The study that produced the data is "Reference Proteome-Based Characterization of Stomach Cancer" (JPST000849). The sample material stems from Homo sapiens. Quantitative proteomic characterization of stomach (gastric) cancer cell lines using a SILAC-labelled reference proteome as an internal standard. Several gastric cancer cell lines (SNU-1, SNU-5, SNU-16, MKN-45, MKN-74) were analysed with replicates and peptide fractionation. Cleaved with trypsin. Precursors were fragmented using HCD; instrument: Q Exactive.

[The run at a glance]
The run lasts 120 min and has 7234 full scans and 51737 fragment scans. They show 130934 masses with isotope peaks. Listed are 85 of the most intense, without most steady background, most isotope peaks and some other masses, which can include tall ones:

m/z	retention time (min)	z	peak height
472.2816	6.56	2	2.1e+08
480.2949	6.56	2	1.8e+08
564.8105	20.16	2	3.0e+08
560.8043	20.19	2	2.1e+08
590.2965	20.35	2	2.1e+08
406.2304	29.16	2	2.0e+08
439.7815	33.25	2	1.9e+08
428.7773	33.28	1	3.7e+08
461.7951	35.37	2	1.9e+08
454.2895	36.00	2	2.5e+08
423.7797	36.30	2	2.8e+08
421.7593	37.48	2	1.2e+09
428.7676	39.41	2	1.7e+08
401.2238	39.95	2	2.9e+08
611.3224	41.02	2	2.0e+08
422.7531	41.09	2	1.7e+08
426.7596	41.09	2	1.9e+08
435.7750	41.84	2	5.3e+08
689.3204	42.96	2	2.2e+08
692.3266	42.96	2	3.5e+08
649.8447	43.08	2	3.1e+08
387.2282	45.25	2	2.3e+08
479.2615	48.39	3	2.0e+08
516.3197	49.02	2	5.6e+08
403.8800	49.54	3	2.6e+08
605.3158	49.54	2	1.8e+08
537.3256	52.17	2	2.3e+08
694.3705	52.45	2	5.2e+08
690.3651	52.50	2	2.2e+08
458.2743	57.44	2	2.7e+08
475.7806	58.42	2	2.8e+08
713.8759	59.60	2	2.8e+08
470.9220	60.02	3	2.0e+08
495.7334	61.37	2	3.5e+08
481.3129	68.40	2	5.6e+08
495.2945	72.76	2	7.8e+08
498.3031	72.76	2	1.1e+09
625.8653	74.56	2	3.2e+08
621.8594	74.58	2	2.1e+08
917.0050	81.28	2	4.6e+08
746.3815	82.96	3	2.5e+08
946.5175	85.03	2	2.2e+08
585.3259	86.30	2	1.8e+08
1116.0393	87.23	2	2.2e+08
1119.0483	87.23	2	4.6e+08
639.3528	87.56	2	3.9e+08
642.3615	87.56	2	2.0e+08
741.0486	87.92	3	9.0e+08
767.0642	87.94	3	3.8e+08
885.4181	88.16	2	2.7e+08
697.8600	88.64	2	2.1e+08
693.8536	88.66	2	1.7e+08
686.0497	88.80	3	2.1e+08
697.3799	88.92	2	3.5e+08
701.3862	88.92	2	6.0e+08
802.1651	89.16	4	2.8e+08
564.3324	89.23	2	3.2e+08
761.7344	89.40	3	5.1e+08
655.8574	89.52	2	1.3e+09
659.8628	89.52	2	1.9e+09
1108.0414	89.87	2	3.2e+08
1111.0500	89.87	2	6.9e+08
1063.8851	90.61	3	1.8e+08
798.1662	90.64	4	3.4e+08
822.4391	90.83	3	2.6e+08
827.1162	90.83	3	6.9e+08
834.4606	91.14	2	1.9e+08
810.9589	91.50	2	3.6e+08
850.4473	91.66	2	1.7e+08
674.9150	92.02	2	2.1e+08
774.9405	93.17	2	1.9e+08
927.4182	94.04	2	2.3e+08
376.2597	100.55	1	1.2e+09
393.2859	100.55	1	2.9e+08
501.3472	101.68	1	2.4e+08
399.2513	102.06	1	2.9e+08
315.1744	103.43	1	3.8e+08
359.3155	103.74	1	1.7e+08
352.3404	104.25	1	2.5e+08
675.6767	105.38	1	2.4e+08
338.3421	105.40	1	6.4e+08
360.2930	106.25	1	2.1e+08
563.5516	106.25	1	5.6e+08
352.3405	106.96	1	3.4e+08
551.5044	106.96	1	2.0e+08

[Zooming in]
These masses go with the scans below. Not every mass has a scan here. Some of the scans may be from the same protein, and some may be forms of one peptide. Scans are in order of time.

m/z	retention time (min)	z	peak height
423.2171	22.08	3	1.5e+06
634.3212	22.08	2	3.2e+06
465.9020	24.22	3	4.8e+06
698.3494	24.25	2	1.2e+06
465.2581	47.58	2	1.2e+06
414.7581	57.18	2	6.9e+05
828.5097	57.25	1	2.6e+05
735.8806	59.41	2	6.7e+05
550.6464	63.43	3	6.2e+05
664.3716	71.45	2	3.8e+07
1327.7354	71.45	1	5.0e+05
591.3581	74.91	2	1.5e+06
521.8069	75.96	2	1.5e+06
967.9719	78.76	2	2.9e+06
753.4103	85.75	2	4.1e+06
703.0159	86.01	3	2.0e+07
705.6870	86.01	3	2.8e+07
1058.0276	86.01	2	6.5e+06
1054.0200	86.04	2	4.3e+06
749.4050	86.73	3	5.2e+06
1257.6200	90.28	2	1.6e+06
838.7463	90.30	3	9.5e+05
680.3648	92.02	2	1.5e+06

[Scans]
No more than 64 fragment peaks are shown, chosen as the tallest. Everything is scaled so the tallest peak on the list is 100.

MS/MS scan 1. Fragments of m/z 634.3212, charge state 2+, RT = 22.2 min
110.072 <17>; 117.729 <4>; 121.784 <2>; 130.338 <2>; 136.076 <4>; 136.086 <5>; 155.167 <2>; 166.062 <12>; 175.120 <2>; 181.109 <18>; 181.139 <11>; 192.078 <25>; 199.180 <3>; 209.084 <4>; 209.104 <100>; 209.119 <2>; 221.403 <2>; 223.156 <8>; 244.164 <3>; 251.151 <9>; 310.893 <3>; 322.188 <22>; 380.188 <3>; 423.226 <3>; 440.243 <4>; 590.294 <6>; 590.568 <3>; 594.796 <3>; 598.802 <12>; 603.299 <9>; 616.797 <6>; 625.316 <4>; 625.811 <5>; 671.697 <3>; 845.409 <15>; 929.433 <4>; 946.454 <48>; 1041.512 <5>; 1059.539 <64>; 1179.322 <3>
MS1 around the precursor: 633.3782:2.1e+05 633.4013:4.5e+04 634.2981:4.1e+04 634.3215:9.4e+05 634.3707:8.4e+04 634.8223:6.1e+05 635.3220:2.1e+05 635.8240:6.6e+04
Ranking:
1. AHLTNQYMQR[Label:13C(6)], 0.99
From: Polyadenylate-binding protein 1 (PABPC1, P11940) (or a close relative)
Fragment annotation:
ion	m/z
imm(H)	110.07
imm(Y)	136.08
a2	181.11
y1	181.14
b2	209.10
int HL-CO	223.16
int HL	251.15
b3	322.19
y3	440.24
y9-NH3++	590.29
y9++	598.80
y4	603.30
p-H2O++	625.32
p-NH3++	625.81
y6	845.41
y7-NH3	929.43
y7	946.45
y8	1059.54

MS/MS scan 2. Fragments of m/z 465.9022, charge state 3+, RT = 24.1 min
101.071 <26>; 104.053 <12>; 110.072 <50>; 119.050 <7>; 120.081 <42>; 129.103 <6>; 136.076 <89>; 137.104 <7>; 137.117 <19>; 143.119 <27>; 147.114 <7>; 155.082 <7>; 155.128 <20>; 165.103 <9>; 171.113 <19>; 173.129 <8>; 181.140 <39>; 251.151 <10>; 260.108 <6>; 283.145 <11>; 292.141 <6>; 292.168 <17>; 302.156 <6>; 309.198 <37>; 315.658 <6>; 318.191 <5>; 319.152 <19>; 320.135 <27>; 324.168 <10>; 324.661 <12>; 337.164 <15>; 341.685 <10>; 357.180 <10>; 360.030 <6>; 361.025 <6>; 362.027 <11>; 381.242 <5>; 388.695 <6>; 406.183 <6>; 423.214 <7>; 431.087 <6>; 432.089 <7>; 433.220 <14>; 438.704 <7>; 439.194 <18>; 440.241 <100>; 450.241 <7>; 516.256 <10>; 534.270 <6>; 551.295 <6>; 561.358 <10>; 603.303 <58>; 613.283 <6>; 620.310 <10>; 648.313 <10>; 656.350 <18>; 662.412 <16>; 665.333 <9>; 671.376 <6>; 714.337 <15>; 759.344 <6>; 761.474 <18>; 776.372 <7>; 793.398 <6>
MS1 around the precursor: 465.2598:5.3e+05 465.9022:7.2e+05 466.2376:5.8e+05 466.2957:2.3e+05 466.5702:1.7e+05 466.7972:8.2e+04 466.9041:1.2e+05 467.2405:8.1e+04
Relative to scan 1, the neutral mass is about 128.06 Da heavier. Recurring here: scan 1's y1, y3 and y4. Moved by the same mass: scan 1's b2 to 337.16 (b3 here).
Ranking:
1. QAHLTNQYMQR[Label:13C(6)], 0.99
From: Polyadenylate-binding protein 1 (PABPC1, P11940)
Fragment annotation:
ion	m/z
a1	101.07
imm(M)	104.05
imm(H)	110.07
imm(Y)	136.08
y1	181.14
int HL	251.15
int MQ	260.11
y4++	302.16
y2	309.20
b3-H2O	319.15
b3-NH3	320.14
b6-H2O++	324.17
b6-NH3++	324.66
b3	337.16
y3-NH3	423.21
b4-NH3	433.22
y3	440.24
b5-NH3	534.27
b5	551.30
y4	603.30
b6-NH3	648.31
b6	665.33
y5-NH3	714.34
b7-NH3	776.37
b7	793.40

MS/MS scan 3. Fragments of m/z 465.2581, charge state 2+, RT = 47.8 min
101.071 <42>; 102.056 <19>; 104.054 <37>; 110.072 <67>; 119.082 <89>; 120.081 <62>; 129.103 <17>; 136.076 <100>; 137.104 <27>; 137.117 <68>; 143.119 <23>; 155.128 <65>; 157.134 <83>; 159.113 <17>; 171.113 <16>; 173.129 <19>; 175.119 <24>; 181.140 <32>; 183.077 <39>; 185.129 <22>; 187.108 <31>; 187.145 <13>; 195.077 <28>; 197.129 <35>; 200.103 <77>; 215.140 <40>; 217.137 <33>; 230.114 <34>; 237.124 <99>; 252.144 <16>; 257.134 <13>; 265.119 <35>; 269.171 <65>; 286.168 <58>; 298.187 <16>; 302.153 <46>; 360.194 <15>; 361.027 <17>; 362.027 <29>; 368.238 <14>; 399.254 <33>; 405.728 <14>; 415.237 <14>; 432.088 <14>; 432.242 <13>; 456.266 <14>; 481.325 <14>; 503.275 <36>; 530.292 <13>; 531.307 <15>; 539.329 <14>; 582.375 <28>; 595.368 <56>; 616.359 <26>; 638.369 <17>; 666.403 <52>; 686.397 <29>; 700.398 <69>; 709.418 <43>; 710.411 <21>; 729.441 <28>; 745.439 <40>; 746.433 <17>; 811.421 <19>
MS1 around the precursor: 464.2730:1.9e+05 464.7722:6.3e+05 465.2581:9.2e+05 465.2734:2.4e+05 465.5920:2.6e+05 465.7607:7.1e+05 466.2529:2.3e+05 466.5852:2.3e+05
Ranking:
1. TQGLMIMK[Label:13C(6)15N(2)], 0.99
From: Receptor-interacting serine/threonine-protein kinase 1 (RIPK1, Q13546)
Fragment annotation:
ion	m/z
imm(Q)	101.07
imm(M)	104.05
y1-H2O	137.12
y1	155.13
b2	230.11
y4-NH3++	257.13
y2	286.17
y3	399.25
y4	530.29
y6	700.40

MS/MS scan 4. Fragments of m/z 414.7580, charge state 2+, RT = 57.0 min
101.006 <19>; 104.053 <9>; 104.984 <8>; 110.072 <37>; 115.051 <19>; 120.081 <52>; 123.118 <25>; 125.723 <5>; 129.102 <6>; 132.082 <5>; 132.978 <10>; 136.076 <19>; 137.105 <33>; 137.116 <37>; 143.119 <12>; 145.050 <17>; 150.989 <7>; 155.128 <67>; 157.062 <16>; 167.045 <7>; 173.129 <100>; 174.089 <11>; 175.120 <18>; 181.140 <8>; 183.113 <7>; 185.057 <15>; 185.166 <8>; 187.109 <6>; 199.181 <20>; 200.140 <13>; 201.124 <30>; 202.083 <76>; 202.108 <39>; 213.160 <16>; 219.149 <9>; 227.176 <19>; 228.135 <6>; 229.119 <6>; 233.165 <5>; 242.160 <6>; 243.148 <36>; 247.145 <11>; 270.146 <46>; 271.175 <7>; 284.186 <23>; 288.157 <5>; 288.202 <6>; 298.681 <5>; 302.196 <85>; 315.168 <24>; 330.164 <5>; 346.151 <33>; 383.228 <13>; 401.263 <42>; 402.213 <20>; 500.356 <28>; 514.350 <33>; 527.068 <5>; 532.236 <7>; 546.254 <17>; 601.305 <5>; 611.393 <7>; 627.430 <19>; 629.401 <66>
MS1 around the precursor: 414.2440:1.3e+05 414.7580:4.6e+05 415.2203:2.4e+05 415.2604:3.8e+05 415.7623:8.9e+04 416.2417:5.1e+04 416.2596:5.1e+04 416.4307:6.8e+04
Ranking:
1. SNILVFK[Label:13C(6)15N(2)], 0.99
From: Heat shock 70 kDa protein 14 (HSPA14, Q0VDF9)
Fragment annotation:
ion	m/z
imm(F)	120.08
y1-H2O	137.12
y1	155.13
a2	174.09
b2-NH3	185.06
b2	202.08
y2-H2O	284.19
y2	302.20
b3	315.17
y3	401.26
y4	514.35
y5	627.43

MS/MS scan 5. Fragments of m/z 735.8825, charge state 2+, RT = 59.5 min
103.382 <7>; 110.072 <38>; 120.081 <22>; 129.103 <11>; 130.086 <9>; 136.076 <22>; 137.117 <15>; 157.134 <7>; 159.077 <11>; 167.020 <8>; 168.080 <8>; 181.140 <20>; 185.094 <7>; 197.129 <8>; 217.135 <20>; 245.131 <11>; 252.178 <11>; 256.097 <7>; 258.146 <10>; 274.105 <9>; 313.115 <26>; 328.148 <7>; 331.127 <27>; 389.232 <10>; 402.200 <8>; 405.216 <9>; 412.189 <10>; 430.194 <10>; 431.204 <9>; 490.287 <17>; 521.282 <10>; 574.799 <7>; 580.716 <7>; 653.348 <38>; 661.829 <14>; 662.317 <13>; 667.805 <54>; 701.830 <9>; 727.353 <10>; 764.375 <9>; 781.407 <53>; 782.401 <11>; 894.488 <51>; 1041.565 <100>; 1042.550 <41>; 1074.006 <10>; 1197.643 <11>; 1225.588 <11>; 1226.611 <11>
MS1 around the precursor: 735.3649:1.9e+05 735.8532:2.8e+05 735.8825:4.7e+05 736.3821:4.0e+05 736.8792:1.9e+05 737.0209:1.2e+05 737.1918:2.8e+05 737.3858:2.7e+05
Ranking:
1. GDTGVFLQYTHAR[Label:13C(6)], 0.90
From: Probable arginine--tRNA ligase, mitochondrial (RARS2, Q5T160)
Fragment annotation:
ion	m/z
imm(H)	110.07
imm(F)	120.08
imm(Y)	136.08
int TG	159.08
y1	181.14
y2	252.18
b3-H2O	256.10
int TGV	258.15
b3	274.11
b4-H2O	313.12
b4	331.13
y3	389.23
a5	402.20
int LQY	405.22
b5-H2O	412.19
b5	430.19
y4	490.29
y8++	521.28
y5	653.35
p-NH3++	727.35
y6-NH3	764.38
y6	781.41
y7	894.49
y8	1041.57
y10	1197.64

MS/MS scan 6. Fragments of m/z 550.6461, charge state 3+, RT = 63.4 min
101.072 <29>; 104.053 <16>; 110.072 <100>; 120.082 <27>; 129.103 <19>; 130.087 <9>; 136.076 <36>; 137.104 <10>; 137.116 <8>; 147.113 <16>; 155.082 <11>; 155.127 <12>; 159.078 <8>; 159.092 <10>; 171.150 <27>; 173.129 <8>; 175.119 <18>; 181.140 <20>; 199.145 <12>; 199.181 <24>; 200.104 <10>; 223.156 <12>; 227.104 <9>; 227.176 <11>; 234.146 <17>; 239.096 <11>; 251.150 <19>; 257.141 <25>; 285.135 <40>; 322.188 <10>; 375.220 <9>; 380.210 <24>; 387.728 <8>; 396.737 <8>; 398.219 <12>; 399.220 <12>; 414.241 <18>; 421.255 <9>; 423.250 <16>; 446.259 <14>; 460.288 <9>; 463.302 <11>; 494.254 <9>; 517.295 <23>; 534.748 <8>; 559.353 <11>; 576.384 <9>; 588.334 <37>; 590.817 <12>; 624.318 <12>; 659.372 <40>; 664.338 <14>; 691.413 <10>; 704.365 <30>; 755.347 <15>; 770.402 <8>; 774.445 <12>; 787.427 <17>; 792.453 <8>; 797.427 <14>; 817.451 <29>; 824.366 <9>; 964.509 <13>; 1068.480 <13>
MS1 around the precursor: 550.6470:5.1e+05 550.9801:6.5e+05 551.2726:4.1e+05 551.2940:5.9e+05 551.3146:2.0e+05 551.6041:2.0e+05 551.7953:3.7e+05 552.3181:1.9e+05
Ranking:
1. HLVLLDTAQAAAAGHR[Label:13C(6)], 0.99
From: Lysosomal alpha-mannosidase (MAN2B1, O00754)
Fragment annotation:
ion	m/z
imm(Q)	101.07
imm(H)	110.07
y1	181.14
int AAG	200.10
a2	223.16
b2	251.15
y3	375.22
b7-H2O++	387.73
b7++	396.74
b8-H2O++	423.25
y4	446.26
b4	463.30
y5	517.30
b5	576.38
y6	588.33
y7	659.37
b6	691.41
y8-NH3	770.40
b7-H2O	774.45
y8	787.43
b7	792.45

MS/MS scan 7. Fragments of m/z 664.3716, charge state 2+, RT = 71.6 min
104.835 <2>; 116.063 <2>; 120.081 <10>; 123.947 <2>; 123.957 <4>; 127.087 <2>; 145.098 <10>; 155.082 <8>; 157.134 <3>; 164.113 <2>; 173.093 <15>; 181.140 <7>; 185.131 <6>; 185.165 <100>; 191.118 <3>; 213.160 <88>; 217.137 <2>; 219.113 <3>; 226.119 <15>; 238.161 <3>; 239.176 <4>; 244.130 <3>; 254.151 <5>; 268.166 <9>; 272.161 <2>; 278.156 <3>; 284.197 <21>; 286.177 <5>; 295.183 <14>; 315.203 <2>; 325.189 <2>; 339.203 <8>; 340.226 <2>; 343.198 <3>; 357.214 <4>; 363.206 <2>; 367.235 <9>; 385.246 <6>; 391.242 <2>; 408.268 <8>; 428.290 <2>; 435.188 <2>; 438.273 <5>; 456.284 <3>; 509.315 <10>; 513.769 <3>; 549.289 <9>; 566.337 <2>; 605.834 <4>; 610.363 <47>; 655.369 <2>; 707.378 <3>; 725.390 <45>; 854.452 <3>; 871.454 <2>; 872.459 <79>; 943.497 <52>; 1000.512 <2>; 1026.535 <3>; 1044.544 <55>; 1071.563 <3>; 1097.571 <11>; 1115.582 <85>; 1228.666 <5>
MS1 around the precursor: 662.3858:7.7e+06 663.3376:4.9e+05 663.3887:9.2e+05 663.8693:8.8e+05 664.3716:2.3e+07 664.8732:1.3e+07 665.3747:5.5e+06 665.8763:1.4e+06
Ranking:
1. VLATAFDTTLGGR[Label:13C(6)], 0.99
From: Heat shock 70 kDa protein 4 (HSPA4, P34932)
Fragment annotation:
ion	m/z
imm(F)	120.08
int AT-CO	145.10
int AT-H2O	155.08
int LA-CO	157.13
y1-NH3	164.11
int AT	173.09
y1	181.14
int LA	185.13
a2	185.17
int AF-CO	191.12
b2	213.16
int AF	219.11
int ATA-H2O	226.12
y2	238.16
int ATA	244.13
int TLG-H2O	254.15
int LAT-H2O	268.17
int TLG	272.16
y3-NH3	278.16
b3	284.20
int LAT	286.18
y3	295.18
int LATA	357.21
b4-H2O	367.24
b4	385.25
y4-NH3	391.24
y4	408.27
a5	428.29
int TAFD	435.19
b5-H2O	438.27
b5	456.28
y5	509.32
y10-H2O++	513.77
y11-H2O++	549.29
y12-H2O++	605.83
y6	610.36
p-H2O++	655.37
y7-H2O	707.38
y7	725.39
y8-H2O	854.45
y8	872.46
y9	943.50
y10-H2O	1026.54
y10	1044.54
y11-H2O	1097.57
y11	1115.58
y12	1228.67

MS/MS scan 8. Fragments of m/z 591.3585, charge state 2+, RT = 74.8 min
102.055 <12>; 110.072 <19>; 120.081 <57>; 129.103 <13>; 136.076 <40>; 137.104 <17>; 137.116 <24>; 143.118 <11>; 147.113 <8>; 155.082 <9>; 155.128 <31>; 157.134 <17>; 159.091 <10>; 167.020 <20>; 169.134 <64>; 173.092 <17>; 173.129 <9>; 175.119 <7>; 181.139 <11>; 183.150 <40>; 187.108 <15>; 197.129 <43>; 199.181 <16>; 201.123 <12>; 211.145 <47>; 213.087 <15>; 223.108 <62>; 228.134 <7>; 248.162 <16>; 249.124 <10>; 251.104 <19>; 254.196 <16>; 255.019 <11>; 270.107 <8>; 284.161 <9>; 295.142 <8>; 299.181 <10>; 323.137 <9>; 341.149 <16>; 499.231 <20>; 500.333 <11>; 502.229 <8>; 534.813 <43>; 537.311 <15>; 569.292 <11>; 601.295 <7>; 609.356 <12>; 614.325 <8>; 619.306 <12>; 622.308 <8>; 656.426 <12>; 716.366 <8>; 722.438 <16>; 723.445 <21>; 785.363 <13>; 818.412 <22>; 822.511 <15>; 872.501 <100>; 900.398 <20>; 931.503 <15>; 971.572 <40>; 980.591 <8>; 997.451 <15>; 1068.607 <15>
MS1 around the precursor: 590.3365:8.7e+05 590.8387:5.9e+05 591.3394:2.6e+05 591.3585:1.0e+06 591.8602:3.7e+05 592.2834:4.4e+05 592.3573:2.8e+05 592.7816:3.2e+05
Ranking:
1. LPVSEGVFVVK[Label:13C(6)15N(2)], 0.99
From: Lysosomal alpha-mannosidase (MAN2B1, O00754)
Fragment annotation:
ion	m/z
imm(E)	102.06
imm(F)	120.08
y1-H2O	137.12
y1	155.13
a2	183.15
b2	211.15
y2	254.20
int PVS	284.16
y4	500.33
y10++	534.81
int PVSEGV	569.29
y6	656.43
y8	872.50
y9	971.57

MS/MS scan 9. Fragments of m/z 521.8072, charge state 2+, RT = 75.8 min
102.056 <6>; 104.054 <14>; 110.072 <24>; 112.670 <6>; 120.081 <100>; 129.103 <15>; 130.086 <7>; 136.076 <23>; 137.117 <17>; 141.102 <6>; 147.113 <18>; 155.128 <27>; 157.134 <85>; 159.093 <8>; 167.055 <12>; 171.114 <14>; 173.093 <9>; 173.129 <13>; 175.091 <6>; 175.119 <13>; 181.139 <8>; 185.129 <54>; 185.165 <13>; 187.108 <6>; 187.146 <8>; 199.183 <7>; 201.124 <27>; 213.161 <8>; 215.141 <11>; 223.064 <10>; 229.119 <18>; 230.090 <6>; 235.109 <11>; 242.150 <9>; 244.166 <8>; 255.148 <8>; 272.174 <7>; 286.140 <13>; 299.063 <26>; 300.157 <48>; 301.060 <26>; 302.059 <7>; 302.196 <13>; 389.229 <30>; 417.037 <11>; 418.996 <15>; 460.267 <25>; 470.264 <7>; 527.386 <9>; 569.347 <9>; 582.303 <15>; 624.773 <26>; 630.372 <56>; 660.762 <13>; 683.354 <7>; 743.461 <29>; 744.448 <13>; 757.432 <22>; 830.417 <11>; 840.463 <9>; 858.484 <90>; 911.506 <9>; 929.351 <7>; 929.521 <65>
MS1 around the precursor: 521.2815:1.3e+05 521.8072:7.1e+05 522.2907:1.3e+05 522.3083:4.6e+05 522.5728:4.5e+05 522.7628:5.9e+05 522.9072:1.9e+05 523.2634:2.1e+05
Ranking:
1. IADLGLASFK[Label:13C(6)15N(2)], 0.99
From: Receptor-interacting serine/threonine-protein kinase 1 (RIPK1, Q13546)
Fragment annotation:
ion	m/z
imm(F)	120.08
y1-H2O	137.12
y1	155.13
a2	157.13
int LG	171.11
b2	185.13
int DL-CO	201.12
int DL	229.12
int SF	235.11
int GLA	242.15
int DLG	286.14
b3	300.16
y2	302.20
y3	389.23
y4	460.27
b5	470.26
y6	630.37
y7	743.46
y8	858.48
y9-H2O	911.51
y9	929.52

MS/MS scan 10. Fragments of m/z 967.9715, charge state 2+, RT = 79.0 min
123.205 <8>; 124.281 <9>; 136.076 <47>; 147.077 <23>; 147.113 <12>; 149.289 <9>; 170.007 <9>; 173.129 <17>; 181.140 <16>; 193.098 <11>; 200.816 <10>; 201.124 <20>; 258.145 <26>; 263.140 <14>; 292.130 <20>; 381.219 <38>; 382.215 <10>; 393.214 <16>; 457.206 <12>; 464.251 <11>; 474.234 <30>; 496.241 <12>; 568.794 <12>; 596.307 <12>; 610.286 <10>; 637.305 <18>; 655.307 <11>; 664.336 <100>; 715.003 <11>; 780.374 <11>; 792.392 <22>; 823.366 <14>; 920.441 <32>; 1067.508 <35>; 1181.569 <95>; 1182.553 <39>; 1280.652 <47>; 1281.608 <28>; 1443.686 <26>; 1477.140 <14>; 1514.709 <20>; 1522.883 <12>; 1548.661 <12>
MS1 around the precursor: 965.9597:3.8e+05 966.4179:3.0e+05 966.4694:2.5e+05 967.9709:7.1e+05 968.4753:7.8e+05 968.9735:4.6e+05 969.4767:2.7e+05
Ranking:
1. SLGYAYVNFQQPADAER[Label:13C(6)], 0.99
From: Polyadenylate-binding protein 1 (PABPC1, P11940) (or a close relative)
Fragment annotation:
ion	m/z
imm(Y)	136.08
a2	173.13
y1	181.14
b2	201.12
b3	258.15
int YV	263.14
int GYA	292.13
y3	381.22
b5-H2O	474.23
y4	496.24
b6-H2O	637.31
b6	655.31
y6	664.34
y7	792.39
y8	920.44
y9	1067.51
y10	1181.57
y11	1280.65
y12	1443.69
y13	1514.71

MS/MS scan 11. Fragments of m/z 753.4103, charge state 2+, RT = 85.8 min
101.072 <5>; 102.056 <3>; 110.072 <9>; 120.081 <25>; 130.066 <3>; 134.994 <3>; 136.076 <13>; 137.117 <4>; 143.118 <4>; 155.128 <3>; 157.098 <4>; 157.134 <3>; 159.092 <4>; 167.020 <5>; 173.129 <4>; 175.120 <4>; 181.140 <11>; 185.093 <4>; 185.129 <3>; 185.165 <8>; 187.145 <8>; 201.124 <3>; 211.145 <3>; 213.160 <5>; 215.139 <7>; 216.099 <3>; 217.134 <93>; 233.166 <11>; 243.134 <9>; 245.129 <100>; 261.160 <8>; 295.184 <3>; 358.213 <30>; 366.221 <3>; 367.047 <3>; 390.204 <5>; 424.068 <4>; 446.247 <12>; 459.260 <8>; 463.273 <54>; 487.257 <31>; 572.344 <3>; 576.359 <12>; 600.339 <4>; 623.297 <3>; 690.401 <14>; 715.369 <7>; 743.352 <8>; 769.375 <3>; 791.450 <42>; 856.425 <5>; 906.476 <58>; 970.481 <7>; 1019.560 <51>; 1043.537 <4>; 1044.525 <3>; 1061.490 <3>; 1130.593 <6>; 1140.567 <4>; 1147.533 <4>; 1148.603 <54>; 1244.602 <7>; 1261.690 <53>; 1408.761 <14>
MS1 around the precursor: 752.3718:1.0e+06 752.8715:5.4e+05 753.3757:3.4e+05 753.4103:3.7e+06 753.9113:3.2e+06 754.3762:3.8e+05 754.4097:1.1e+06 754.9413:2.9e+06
Ranking:
1. PFLELDTNLPANR[Label:13C(6)], 0.99
From: D-dopachrome decarboxylase (DDT, P30046) (or a close relative)
Fragment annotation:
ion	m/z
imm(E)	102.06
imm(F)	120.08
y1	181.14
int LP	211.15
int LE-CO	215.14
int TN	216.10
a2	217.13
int FL-CO	233.17
int LE	243.13
b2	245.13
int FL	261.16
y2	295.18
b3	358.21
y3	366.22
int FLE	390.20
y4-NH3	446.25
a4	459.26
y4	463.27
b4	487.26
a5	572.34
y5	576.36
b5	600.34
y6	690.40
b6	715.37
y7	791.45
y8	906.48
y9	1019.56
b9	1043.54
y10-H2O	1130.59
y10	1148.60
y11	1261.69
y12	1408.76

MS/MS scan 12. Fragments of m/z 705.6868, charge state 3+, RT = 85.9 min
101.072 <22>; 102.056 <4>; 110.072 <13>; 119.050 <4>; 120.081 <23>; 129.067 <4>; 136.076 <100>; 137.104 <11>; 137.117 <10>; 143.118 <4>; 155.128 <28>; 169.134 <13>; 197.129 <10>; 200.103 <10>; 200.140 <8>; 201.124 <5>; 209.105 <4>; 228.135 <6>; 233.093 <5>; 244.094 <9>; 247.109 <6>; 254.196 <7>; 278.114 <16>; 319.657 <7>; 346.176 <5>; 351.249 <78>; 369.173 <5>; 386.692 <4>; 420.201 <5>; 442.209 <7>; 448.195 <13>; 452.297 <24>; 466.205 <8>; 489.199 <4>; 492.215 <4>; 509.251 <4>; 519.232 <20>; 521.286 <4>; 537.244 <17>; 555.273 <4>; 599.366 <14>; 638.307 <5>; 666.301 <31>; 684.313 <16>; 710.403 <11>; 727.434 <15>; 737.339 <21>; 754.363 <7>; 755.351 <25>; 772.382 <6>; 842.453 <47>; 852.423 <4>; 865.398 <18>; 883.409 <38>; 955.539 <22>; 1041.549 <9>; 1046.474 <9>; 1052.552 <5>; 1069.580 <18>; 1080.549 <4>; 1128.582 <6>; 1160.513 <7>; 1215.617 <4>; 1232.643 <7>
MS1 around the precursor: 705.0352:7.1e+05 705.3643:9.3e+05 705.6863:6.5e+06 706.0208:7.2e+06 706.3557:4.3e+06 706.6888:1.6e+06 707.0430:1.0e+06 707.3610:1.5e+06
Ranking:
1. EGAAHAFAQYNLDQFTPVK[Label:13C(6)15N(2)], 0.99
From: F-actin-capping protein subunit alpha-2 (CAPZA2, P47755)
Fragment annotation:
ion	m/z
imm(Q)	101.07
a1	102.06
imm(H)	110.07
imm(F)	120.08
int GA	129.07
imm(Y)	136.08
y1-H2O	137.12
y1	155.13
int PV-CO	169.13
int PV	197.13
int AQ	200.10
int NL-CO	200.14
int AH	209.11
int NL	228.14
int DQ	244.09
y2	254.20
int YN	278.11
int FTP	346.18
y3	351.25
b8-H2O++	369.17
b9++	442.21
b5-H2O	448.20
y4	452.30
b5	466.21
a6	509.25
b6-H2O	519.23
b6	537.24
y5	599.37
b7-H2O	666.30
b7	684.31
y6-NH3	710.40
b8-H2O	737.34
b8	755.35
y7	842.45
b9-H2O	865.40
b9	883.41
y8	955.54
b10	1046.47
y9-NH3	1052.55
y9	1069.58
b11	1160.51
y10-NH3	1215.62
y10	1232.64

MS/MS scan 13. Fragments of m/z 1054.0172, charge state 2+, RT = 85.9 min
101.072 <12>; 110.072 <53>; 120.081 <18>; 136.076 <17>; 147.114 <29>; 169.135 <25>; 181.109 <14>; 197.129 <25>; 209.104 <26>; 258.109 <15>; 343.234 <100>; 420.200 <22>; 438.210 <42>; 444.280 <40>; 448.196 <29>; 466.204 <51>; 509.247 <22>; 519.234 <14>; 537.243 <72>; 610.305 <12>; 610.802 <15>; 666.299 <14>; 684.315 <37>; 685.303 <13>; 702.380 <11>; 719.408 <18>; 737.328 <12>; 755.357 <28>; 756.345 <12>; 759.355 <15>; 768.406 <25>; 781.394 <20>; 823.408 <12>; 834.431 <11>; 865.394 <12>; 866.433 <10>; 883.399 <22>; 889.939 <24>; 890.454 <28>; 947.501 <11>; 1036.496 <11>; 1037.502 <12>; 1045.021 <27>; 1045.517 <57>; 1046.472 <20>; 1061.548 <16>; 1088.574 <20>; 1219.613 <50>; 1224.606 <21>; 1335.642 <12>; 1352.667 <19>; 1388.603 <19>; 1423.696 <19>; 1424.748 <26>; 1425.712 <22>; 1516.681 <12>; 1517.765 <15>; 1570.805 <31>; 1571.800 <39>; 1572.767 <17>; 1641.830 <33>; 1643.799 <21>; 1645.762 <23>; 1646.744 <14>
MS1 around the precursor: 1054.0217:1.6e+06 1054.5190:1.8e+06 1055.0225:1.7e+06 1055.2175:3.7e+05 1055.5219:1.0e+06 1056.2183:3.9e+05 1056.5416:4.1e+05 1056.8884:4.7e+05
Relative to scan 12, this peptide measures about 8.02 Da lighter. Shared peaks include that scan's b5, b6, b7, b8, b9 and b10. Shifted by that mass: scan 12's y1 to 147.11, y3 to 343.23, y4 to 444.28, y7 to 834.43, y8 to 947.50.
Ranking:
1. EGAAHAFAQYNLDQFTPVK, 0.99
From: F-actin-capping protein subunit alpha-2 (CAPZA2, P47755)
Fragment annotation:
ion	m/z
imm(Q)	101.07
imm(H)	110.07
imm(F)	120.08
imm(Y)	136.08
y1	147.11
int PV-CO	169.14
int AH-CO	181.11
int PV	197.13
int AH	209.10
b3	258.11
y3	343.23
a5	438.21
y4	444.28
b5-H2O	448.20
b5	466.20
a6	509.25
b6-H2O	519.23
b6	537.24
b7-H2O	666.30
b7	684.32
y6-NH3	702.38
y6	719.41
b8-H2O	737.33
b8	755.36
y7	834.43
b9-H2O	865.39
b9	883.40
y15++	889.94
y8	947.50
p-H2O++	1045.02
p-NH3++	1045.52
b10	1046.47
y9	1061.55
y10	1224.61
y11-NH3	1335.64
y11	1352.67
b13	1388.60
y12	1423.70
b14	1516.68
y13	1570.81
y13 M+1	1571.80
y14	1641.83
b15-H2O	1645.76
b15-NH3	1646.74

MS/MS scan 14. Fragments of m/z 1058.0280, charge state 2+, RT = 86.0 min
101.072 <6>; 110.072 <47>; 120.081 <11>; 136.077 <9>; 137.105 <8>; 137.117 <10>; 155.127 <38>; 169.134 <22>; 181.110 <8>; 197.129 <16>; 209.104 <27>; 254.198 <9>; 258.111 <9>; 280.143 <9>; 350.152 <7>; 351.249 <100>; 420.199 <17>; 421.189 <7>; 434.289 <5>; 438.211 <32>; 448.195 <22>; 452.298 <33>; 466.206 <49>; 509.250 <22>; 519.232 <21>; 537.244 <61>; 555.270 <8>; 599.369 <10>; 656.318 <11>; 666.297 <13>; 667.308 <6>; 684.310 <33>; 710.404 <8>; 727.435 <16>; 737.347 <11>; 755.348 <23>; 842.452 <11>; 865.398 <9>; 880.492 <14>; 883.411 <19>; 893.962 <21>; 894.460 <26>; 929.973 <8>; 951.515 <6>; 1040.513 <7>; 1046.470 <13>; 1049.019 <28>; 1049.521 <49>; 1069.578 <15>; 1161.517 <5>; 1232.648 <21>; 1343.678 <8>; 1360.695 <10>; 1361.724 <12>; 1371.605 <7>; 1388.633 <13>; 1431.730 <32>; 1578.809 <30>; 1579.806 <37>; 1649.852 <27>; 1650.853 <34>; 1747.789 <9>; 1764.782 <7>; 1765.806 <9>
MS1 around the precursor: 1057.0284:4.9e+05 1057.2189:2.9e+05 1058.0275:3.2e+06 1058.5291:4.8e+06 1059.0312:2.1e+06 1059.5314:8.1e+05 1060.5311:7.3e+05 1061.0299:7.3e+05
Same neutral mass as scan 12, at another charge and at about the same time. Shared peaks include that scan's y1, y2, y3, y4, y5, y7, y9 and y10.
Ranking:
1. EGAAHAFAQYNLDQFTPVK[Label:13C(6)15N(2)], 0.99
From: F-actin-capping protein subunit alpha-2 (CAPZA2, P47755)
Fragment annotation:
ion	m/z
imm(Q)	101.07
imm(H)	110.07
imm(F)	120.08
imm(Y)	136.08
y1-H2O	137.12
y1	155.13
int PV-CO	169.13
int AH-CO	181.11
int PV	197.13
int AH	209.10
y2	254.20
b3	258.11
int AAH	280.14
y3	351.25
y4-H2O	434.29
a5	438.21
b5-H2O	448.20
y4	452.30
b5	466.21
a6	509.25
b6-H2O	519.23
b6	537.24
y5	599.37
a7	656.32
b7-H2O	666.30
b7	684.31
y6-NH3	710.40
y6	727.44
b8-H2O	737.35
b8	755.35
y7	842.45
b9-H2O	865.40
b9	883.41
y15++	893.96
y15++ M+1	894.46
b10	1046.47
p-H2O++	1049.02
p-NH3++	1049.52
y9	1069.58
y10	1232.65
y11-NH3	1343.68
y11	1360.70
b13-NH3	1371.61
b13	1388.63
y12	1431.73
y13	1578.81
y13 M+1	1579.81
y14	1649.85
y14 M+1	1650.85
b16-NH3	1747.79
b16	1764.78

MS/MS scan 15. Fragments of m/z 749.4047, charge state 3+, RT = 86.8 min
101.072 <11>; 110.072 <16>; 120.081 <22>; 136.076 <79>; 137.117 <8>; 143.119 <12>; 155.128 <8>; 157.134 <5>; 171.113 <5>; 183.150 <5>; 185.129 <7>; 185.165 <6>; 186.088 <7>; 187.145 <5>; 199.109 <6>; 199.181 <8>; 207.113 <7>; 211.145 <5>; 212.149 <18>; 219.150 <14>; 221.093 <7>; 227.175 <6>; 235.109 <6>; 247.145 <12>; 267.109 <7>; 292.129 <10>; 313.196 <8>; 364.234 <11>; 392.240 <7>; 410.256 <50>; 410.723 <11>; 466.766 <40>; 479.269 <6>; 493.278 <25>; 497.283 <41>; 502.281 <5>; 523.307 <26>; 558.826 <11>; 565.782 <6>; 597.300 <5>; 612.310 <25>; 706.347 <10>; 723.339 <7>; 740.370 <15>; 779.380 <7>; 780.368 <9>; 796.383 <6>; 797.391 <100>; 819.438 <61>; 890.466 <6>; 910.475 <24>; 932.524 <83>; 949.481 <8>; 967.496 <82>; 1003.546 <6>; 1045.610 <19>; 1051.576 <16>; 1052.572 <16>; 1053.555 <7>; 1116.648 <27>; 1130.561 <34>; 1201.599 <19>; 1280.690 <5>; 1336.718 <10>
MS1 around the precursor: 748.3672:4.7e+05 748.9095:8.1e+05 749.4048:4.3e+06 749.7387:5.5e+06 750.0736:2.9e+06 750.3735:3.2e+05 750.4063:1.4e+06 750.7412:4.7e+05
Ranking:
1. LIHEPSAALLAYGIGQDSPTGK[Label:13C(6)15N(2)], 0.99
From: Heat shock 70 kDa protein 14 (HSPA14, Q0VDF9)
Fragment annotation:
ion	m/z
imm(Q)	101.07
imm(H)	110.07
imm(Y)	136.08
y1-H2O	137.12
int GI-CO	143.12
y1	155.13
int AL-CO	157.13
int GI	171.11
int AL	185.13
int GQ	186.09
int PT	199.11
a2	199.18
int AY-CO	207.11
y2	212.15
int YG	221.09
b2	227.18
int AY	235.11
b4++	247.15
int HE	267.11
int AYG	292.13
y3	313.20
b3	364.23
y4-H2O	392.24
b9++	466.77
y5-H2O	479.27
b4	493.28
y5	497.28
b10++	523.31
b11++	558.83
y11++	565.78
y6	612.31
y7-NH3	723.34
y7	740.37
y8-H2O	779.38
y8-NH3	780.37
y8	797.39
b8	819.44
y9	910.48
b9	932.52
y10-H2O	949.48
y10	967.50
b10	1045.61
b11	1116.65
y11	1130.56
y12	1201.60

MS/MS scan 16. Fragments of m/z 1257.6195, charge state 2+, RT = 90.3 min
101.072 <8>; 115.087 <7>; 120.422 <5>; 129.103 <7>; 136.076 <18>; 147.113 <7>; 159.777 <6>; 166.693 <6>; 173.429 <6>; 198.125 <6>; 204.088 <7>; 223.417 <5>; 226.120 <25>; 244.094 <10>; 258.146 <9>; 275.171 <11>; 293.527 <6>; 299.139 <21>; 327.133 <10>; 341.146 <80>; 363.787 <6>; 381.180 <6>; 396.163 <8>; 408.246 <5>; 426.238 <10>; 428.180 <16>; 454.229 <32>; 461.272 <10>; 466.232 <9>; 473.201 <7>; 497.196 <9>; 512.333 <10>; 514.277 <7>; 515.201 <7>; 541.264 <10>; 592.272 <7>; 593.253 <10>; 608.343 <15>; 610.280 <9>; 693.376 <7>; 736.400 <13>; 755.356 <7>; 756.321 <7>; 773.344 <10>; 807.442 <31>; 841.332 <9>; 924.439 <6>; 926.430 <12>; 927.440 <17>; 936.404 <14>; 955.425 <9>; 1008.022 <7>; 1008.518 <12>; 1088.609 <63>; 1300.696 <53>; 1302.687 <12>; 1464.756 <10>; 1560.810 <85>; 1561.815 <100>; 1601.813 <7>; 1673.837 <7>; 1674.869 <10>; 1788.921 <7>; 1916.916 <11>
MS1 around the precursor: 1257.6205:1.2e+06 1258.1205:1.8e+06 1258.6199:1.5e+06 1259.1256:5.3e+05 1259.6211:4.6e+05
Ranking:
1. YYSSPQDLPYPDPAIAQFSVQK, 0.99
From: Heat shock 70 kDa protein 4 (HSPA4, P34932)
Fragment annotation:
ion	m/z
imm(Q)	101.07
y1-H2O	129.10
imm(Y)	136.08
y1	147.11
y2-NH3	258.15
y2	275.17
a2	299.14
b2	327.13
int PQD	341.15
int PDPA	381.18
b3-H2O	396.16
int SPQD	428.18
int PQDL	454.23
y4	461.27
int PYPD	473.20
y5	608.34
y6	736.40
y7	807.44
b7	841.33
b8-H2O	936.40
y10	1088.61
y12	1300.70
y14	1560.81
y14 M+1	1561.82
y16	1788.92

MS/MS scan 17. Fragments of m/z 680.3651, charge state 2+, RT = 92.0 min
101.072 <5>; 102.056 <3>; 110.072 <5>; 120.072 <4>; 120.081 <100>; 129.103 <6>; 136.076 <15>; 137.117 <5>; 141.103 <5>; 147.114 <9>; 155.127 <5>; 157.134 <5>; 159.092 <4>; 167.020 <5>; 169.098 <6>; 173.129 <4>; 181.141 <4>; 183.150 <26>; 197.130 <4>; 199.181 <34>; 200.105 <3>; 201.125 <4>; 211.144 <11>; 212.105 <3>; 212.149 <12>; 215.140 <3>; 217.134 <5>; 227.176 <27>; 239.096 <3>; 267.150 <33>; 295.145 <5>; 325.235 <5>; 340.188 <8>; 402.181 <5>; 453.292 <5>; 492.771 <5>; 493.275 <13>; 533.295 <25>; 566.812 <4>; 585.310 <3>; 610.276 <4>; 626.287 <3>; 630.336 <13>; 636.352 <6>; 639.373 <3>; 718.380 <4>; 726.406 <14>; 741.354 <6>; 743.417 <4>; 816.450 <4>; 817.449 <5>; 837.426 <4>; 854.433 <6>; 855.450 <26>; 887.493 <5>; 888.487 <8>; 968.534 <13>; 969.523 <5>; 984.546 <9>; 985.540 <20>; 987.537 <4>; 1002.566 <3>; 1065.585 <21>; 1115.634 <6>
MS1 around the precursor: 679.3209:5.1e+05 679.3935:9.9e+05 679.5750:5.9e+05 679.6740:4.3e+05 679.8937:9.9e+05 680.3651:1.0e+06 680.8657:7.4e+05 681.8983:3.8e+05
Ranking:
1. FFPLESWQIGK[Label:13C(6)15N(2)], 0.99
From: D-dopachrome decarboxylase (DDT, P30046)
Fragment annotation:
ion	m/z
imm(Q)	101.07
imm(E)	102.06
imm(F)	120.08
y1-H2O	137.12
y1	155.13
imm(W)	159.09
int PL-CO	183.15
int PL	211.14
y2	212.15
a2	267.15
b2	295.15
y3	325.24
int PLE	340.19
int SWQ	402.18
y4	453.29
y9++	533.30
y5	639.37
y6	726.41
int PLESWQ	741.35
y7	855.45
y8	968.53
y9	1065.59

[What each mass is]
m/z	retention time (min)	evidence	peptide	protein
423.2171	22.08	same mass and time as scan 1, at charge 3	AHLTNQYMQR[Label:13C(6)]	PABPC1 (or a close relative)
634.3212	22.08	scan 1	AHLTNQYMQR[Label:13C(6)]	PABPC1 (or a close relative)
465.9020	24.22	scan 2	QAHLTNQYMQR[Label:13C(6)]	PABPC1
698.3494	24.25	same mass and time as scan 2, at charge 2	QAHLTNQYMQR[Label:13C(6)]	PABPC1
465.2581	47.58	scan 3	TQGLMIMK[Label:13C(6)15N(2)]	RIPK1
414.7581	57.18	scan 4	SNILVFK[Label:13C(6)15N(2)]	HSPA14
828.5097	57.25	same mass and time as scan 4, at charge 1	SNILVFK[Label:13C(6)15N(2)]	HSPA14
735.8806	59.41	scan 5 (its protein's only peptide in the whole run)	GDTGVFLQYTHAR[Label:13C(6)]	RARS2 (rests on one peptide)
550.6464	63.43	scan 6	HLVLLDTAQAAAAGHR[Label:13C(6)]	MAN2B1
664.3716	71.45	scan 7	VLATAFDTTLGGR[Label:13C(6)]	HSPA4
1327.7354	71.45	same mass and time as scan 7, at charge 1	VLATAFDTTLGGR[Label:13C(6)]	HSPA4
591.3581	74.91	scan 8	LPVSEGVFVVK[Label:13C(6)15N(2)]	MAN2B1
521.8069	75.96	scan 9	IADLGLASFK[Label:13C(6)15N(2)]	RIPK1
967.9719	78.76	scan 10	SLGYAYVNFQQPADAER[Label:13C(6)]	PABPC1 (or a close relative)
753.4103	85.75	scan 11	PFLELDTNLPANR[Label:13C(6)]	DDT (or a close relative)
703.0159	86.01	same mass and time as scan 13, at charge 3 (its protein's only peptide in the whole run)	EGAAHAFAQYNLDQFTPVK	CAPZA2 (rests on one peptide)
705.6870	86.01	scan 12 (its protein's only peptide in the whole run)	EGAAHAFAQYNLDQFTPVK[Label:13C(6)15N(2)]	CAPZA2 (rests on one peptide)
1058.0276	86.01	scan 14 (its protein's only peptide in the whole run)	EGAAHAFAQYNLDQFTPVK[Label:13C(6)15N(2)]	CAPZA2 (rests on one peptide)
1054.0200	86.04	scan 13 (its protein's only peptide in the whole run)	EGAAHAFAQYNLDQFTPVK	CAPZA2 (rests on one peptide)
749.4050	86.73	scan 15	LIHEPSAALLAYGIGQDSPTGK[Label:13C(6)15N(2)]	HSPA14
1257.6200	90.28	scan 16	YYSSPQDLPYPDPAIAQFSVQK	HSPA4
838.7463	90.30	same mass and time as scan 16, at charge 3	YYSSPQDLPYPDPAIAQFSVQK	HSPA4
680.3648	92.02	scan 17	FFPLESWQIGK[Label:13C(6)15N(2)]	DDT

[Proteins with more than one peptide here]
- Scans 1, 2 and 10: 3 peptides of Polyadenylate-binding protein 1 (PABPC1, P11940). These scans cover residues 51-67 and 375-385 of its 636 residues. 2 of the peptides could also come from a close relative.
- Scans 3 and 9: 2 peptides of Receptor-interacting serine/threonine-protein kinase 1 (RIPK1, Q13546). These scans cover residues 38-45 and 154-163 of its 671 residues.
- Scans 4 and 15: 2 peptides of Heat shock 70 kDa protein 14 (HSPA14, Q0VDF9). These scans cover residues 169-197 of its 509 residues.
- Scans 6 and 8: 2 peptides of Lysosomal alpha-mannosidase (MAN2B1, O00754). These scans cover residues 528-538 and 842-857 of its 1011 residues.
- Scans 7 and 16: 2 peptides of Heat shock 70 kDa protein 4 (HSPA4, P34932). These scans cover residues 222-234 and 445-466 of its 840 residues.
- Scans 11 and 17: 2 peptides of D-dopachrome decarboxylase (DDT, P30046). These scans cover residues 2-14 and 100-110 of its 118 residues. 1 of the peptides could also come from a close relative.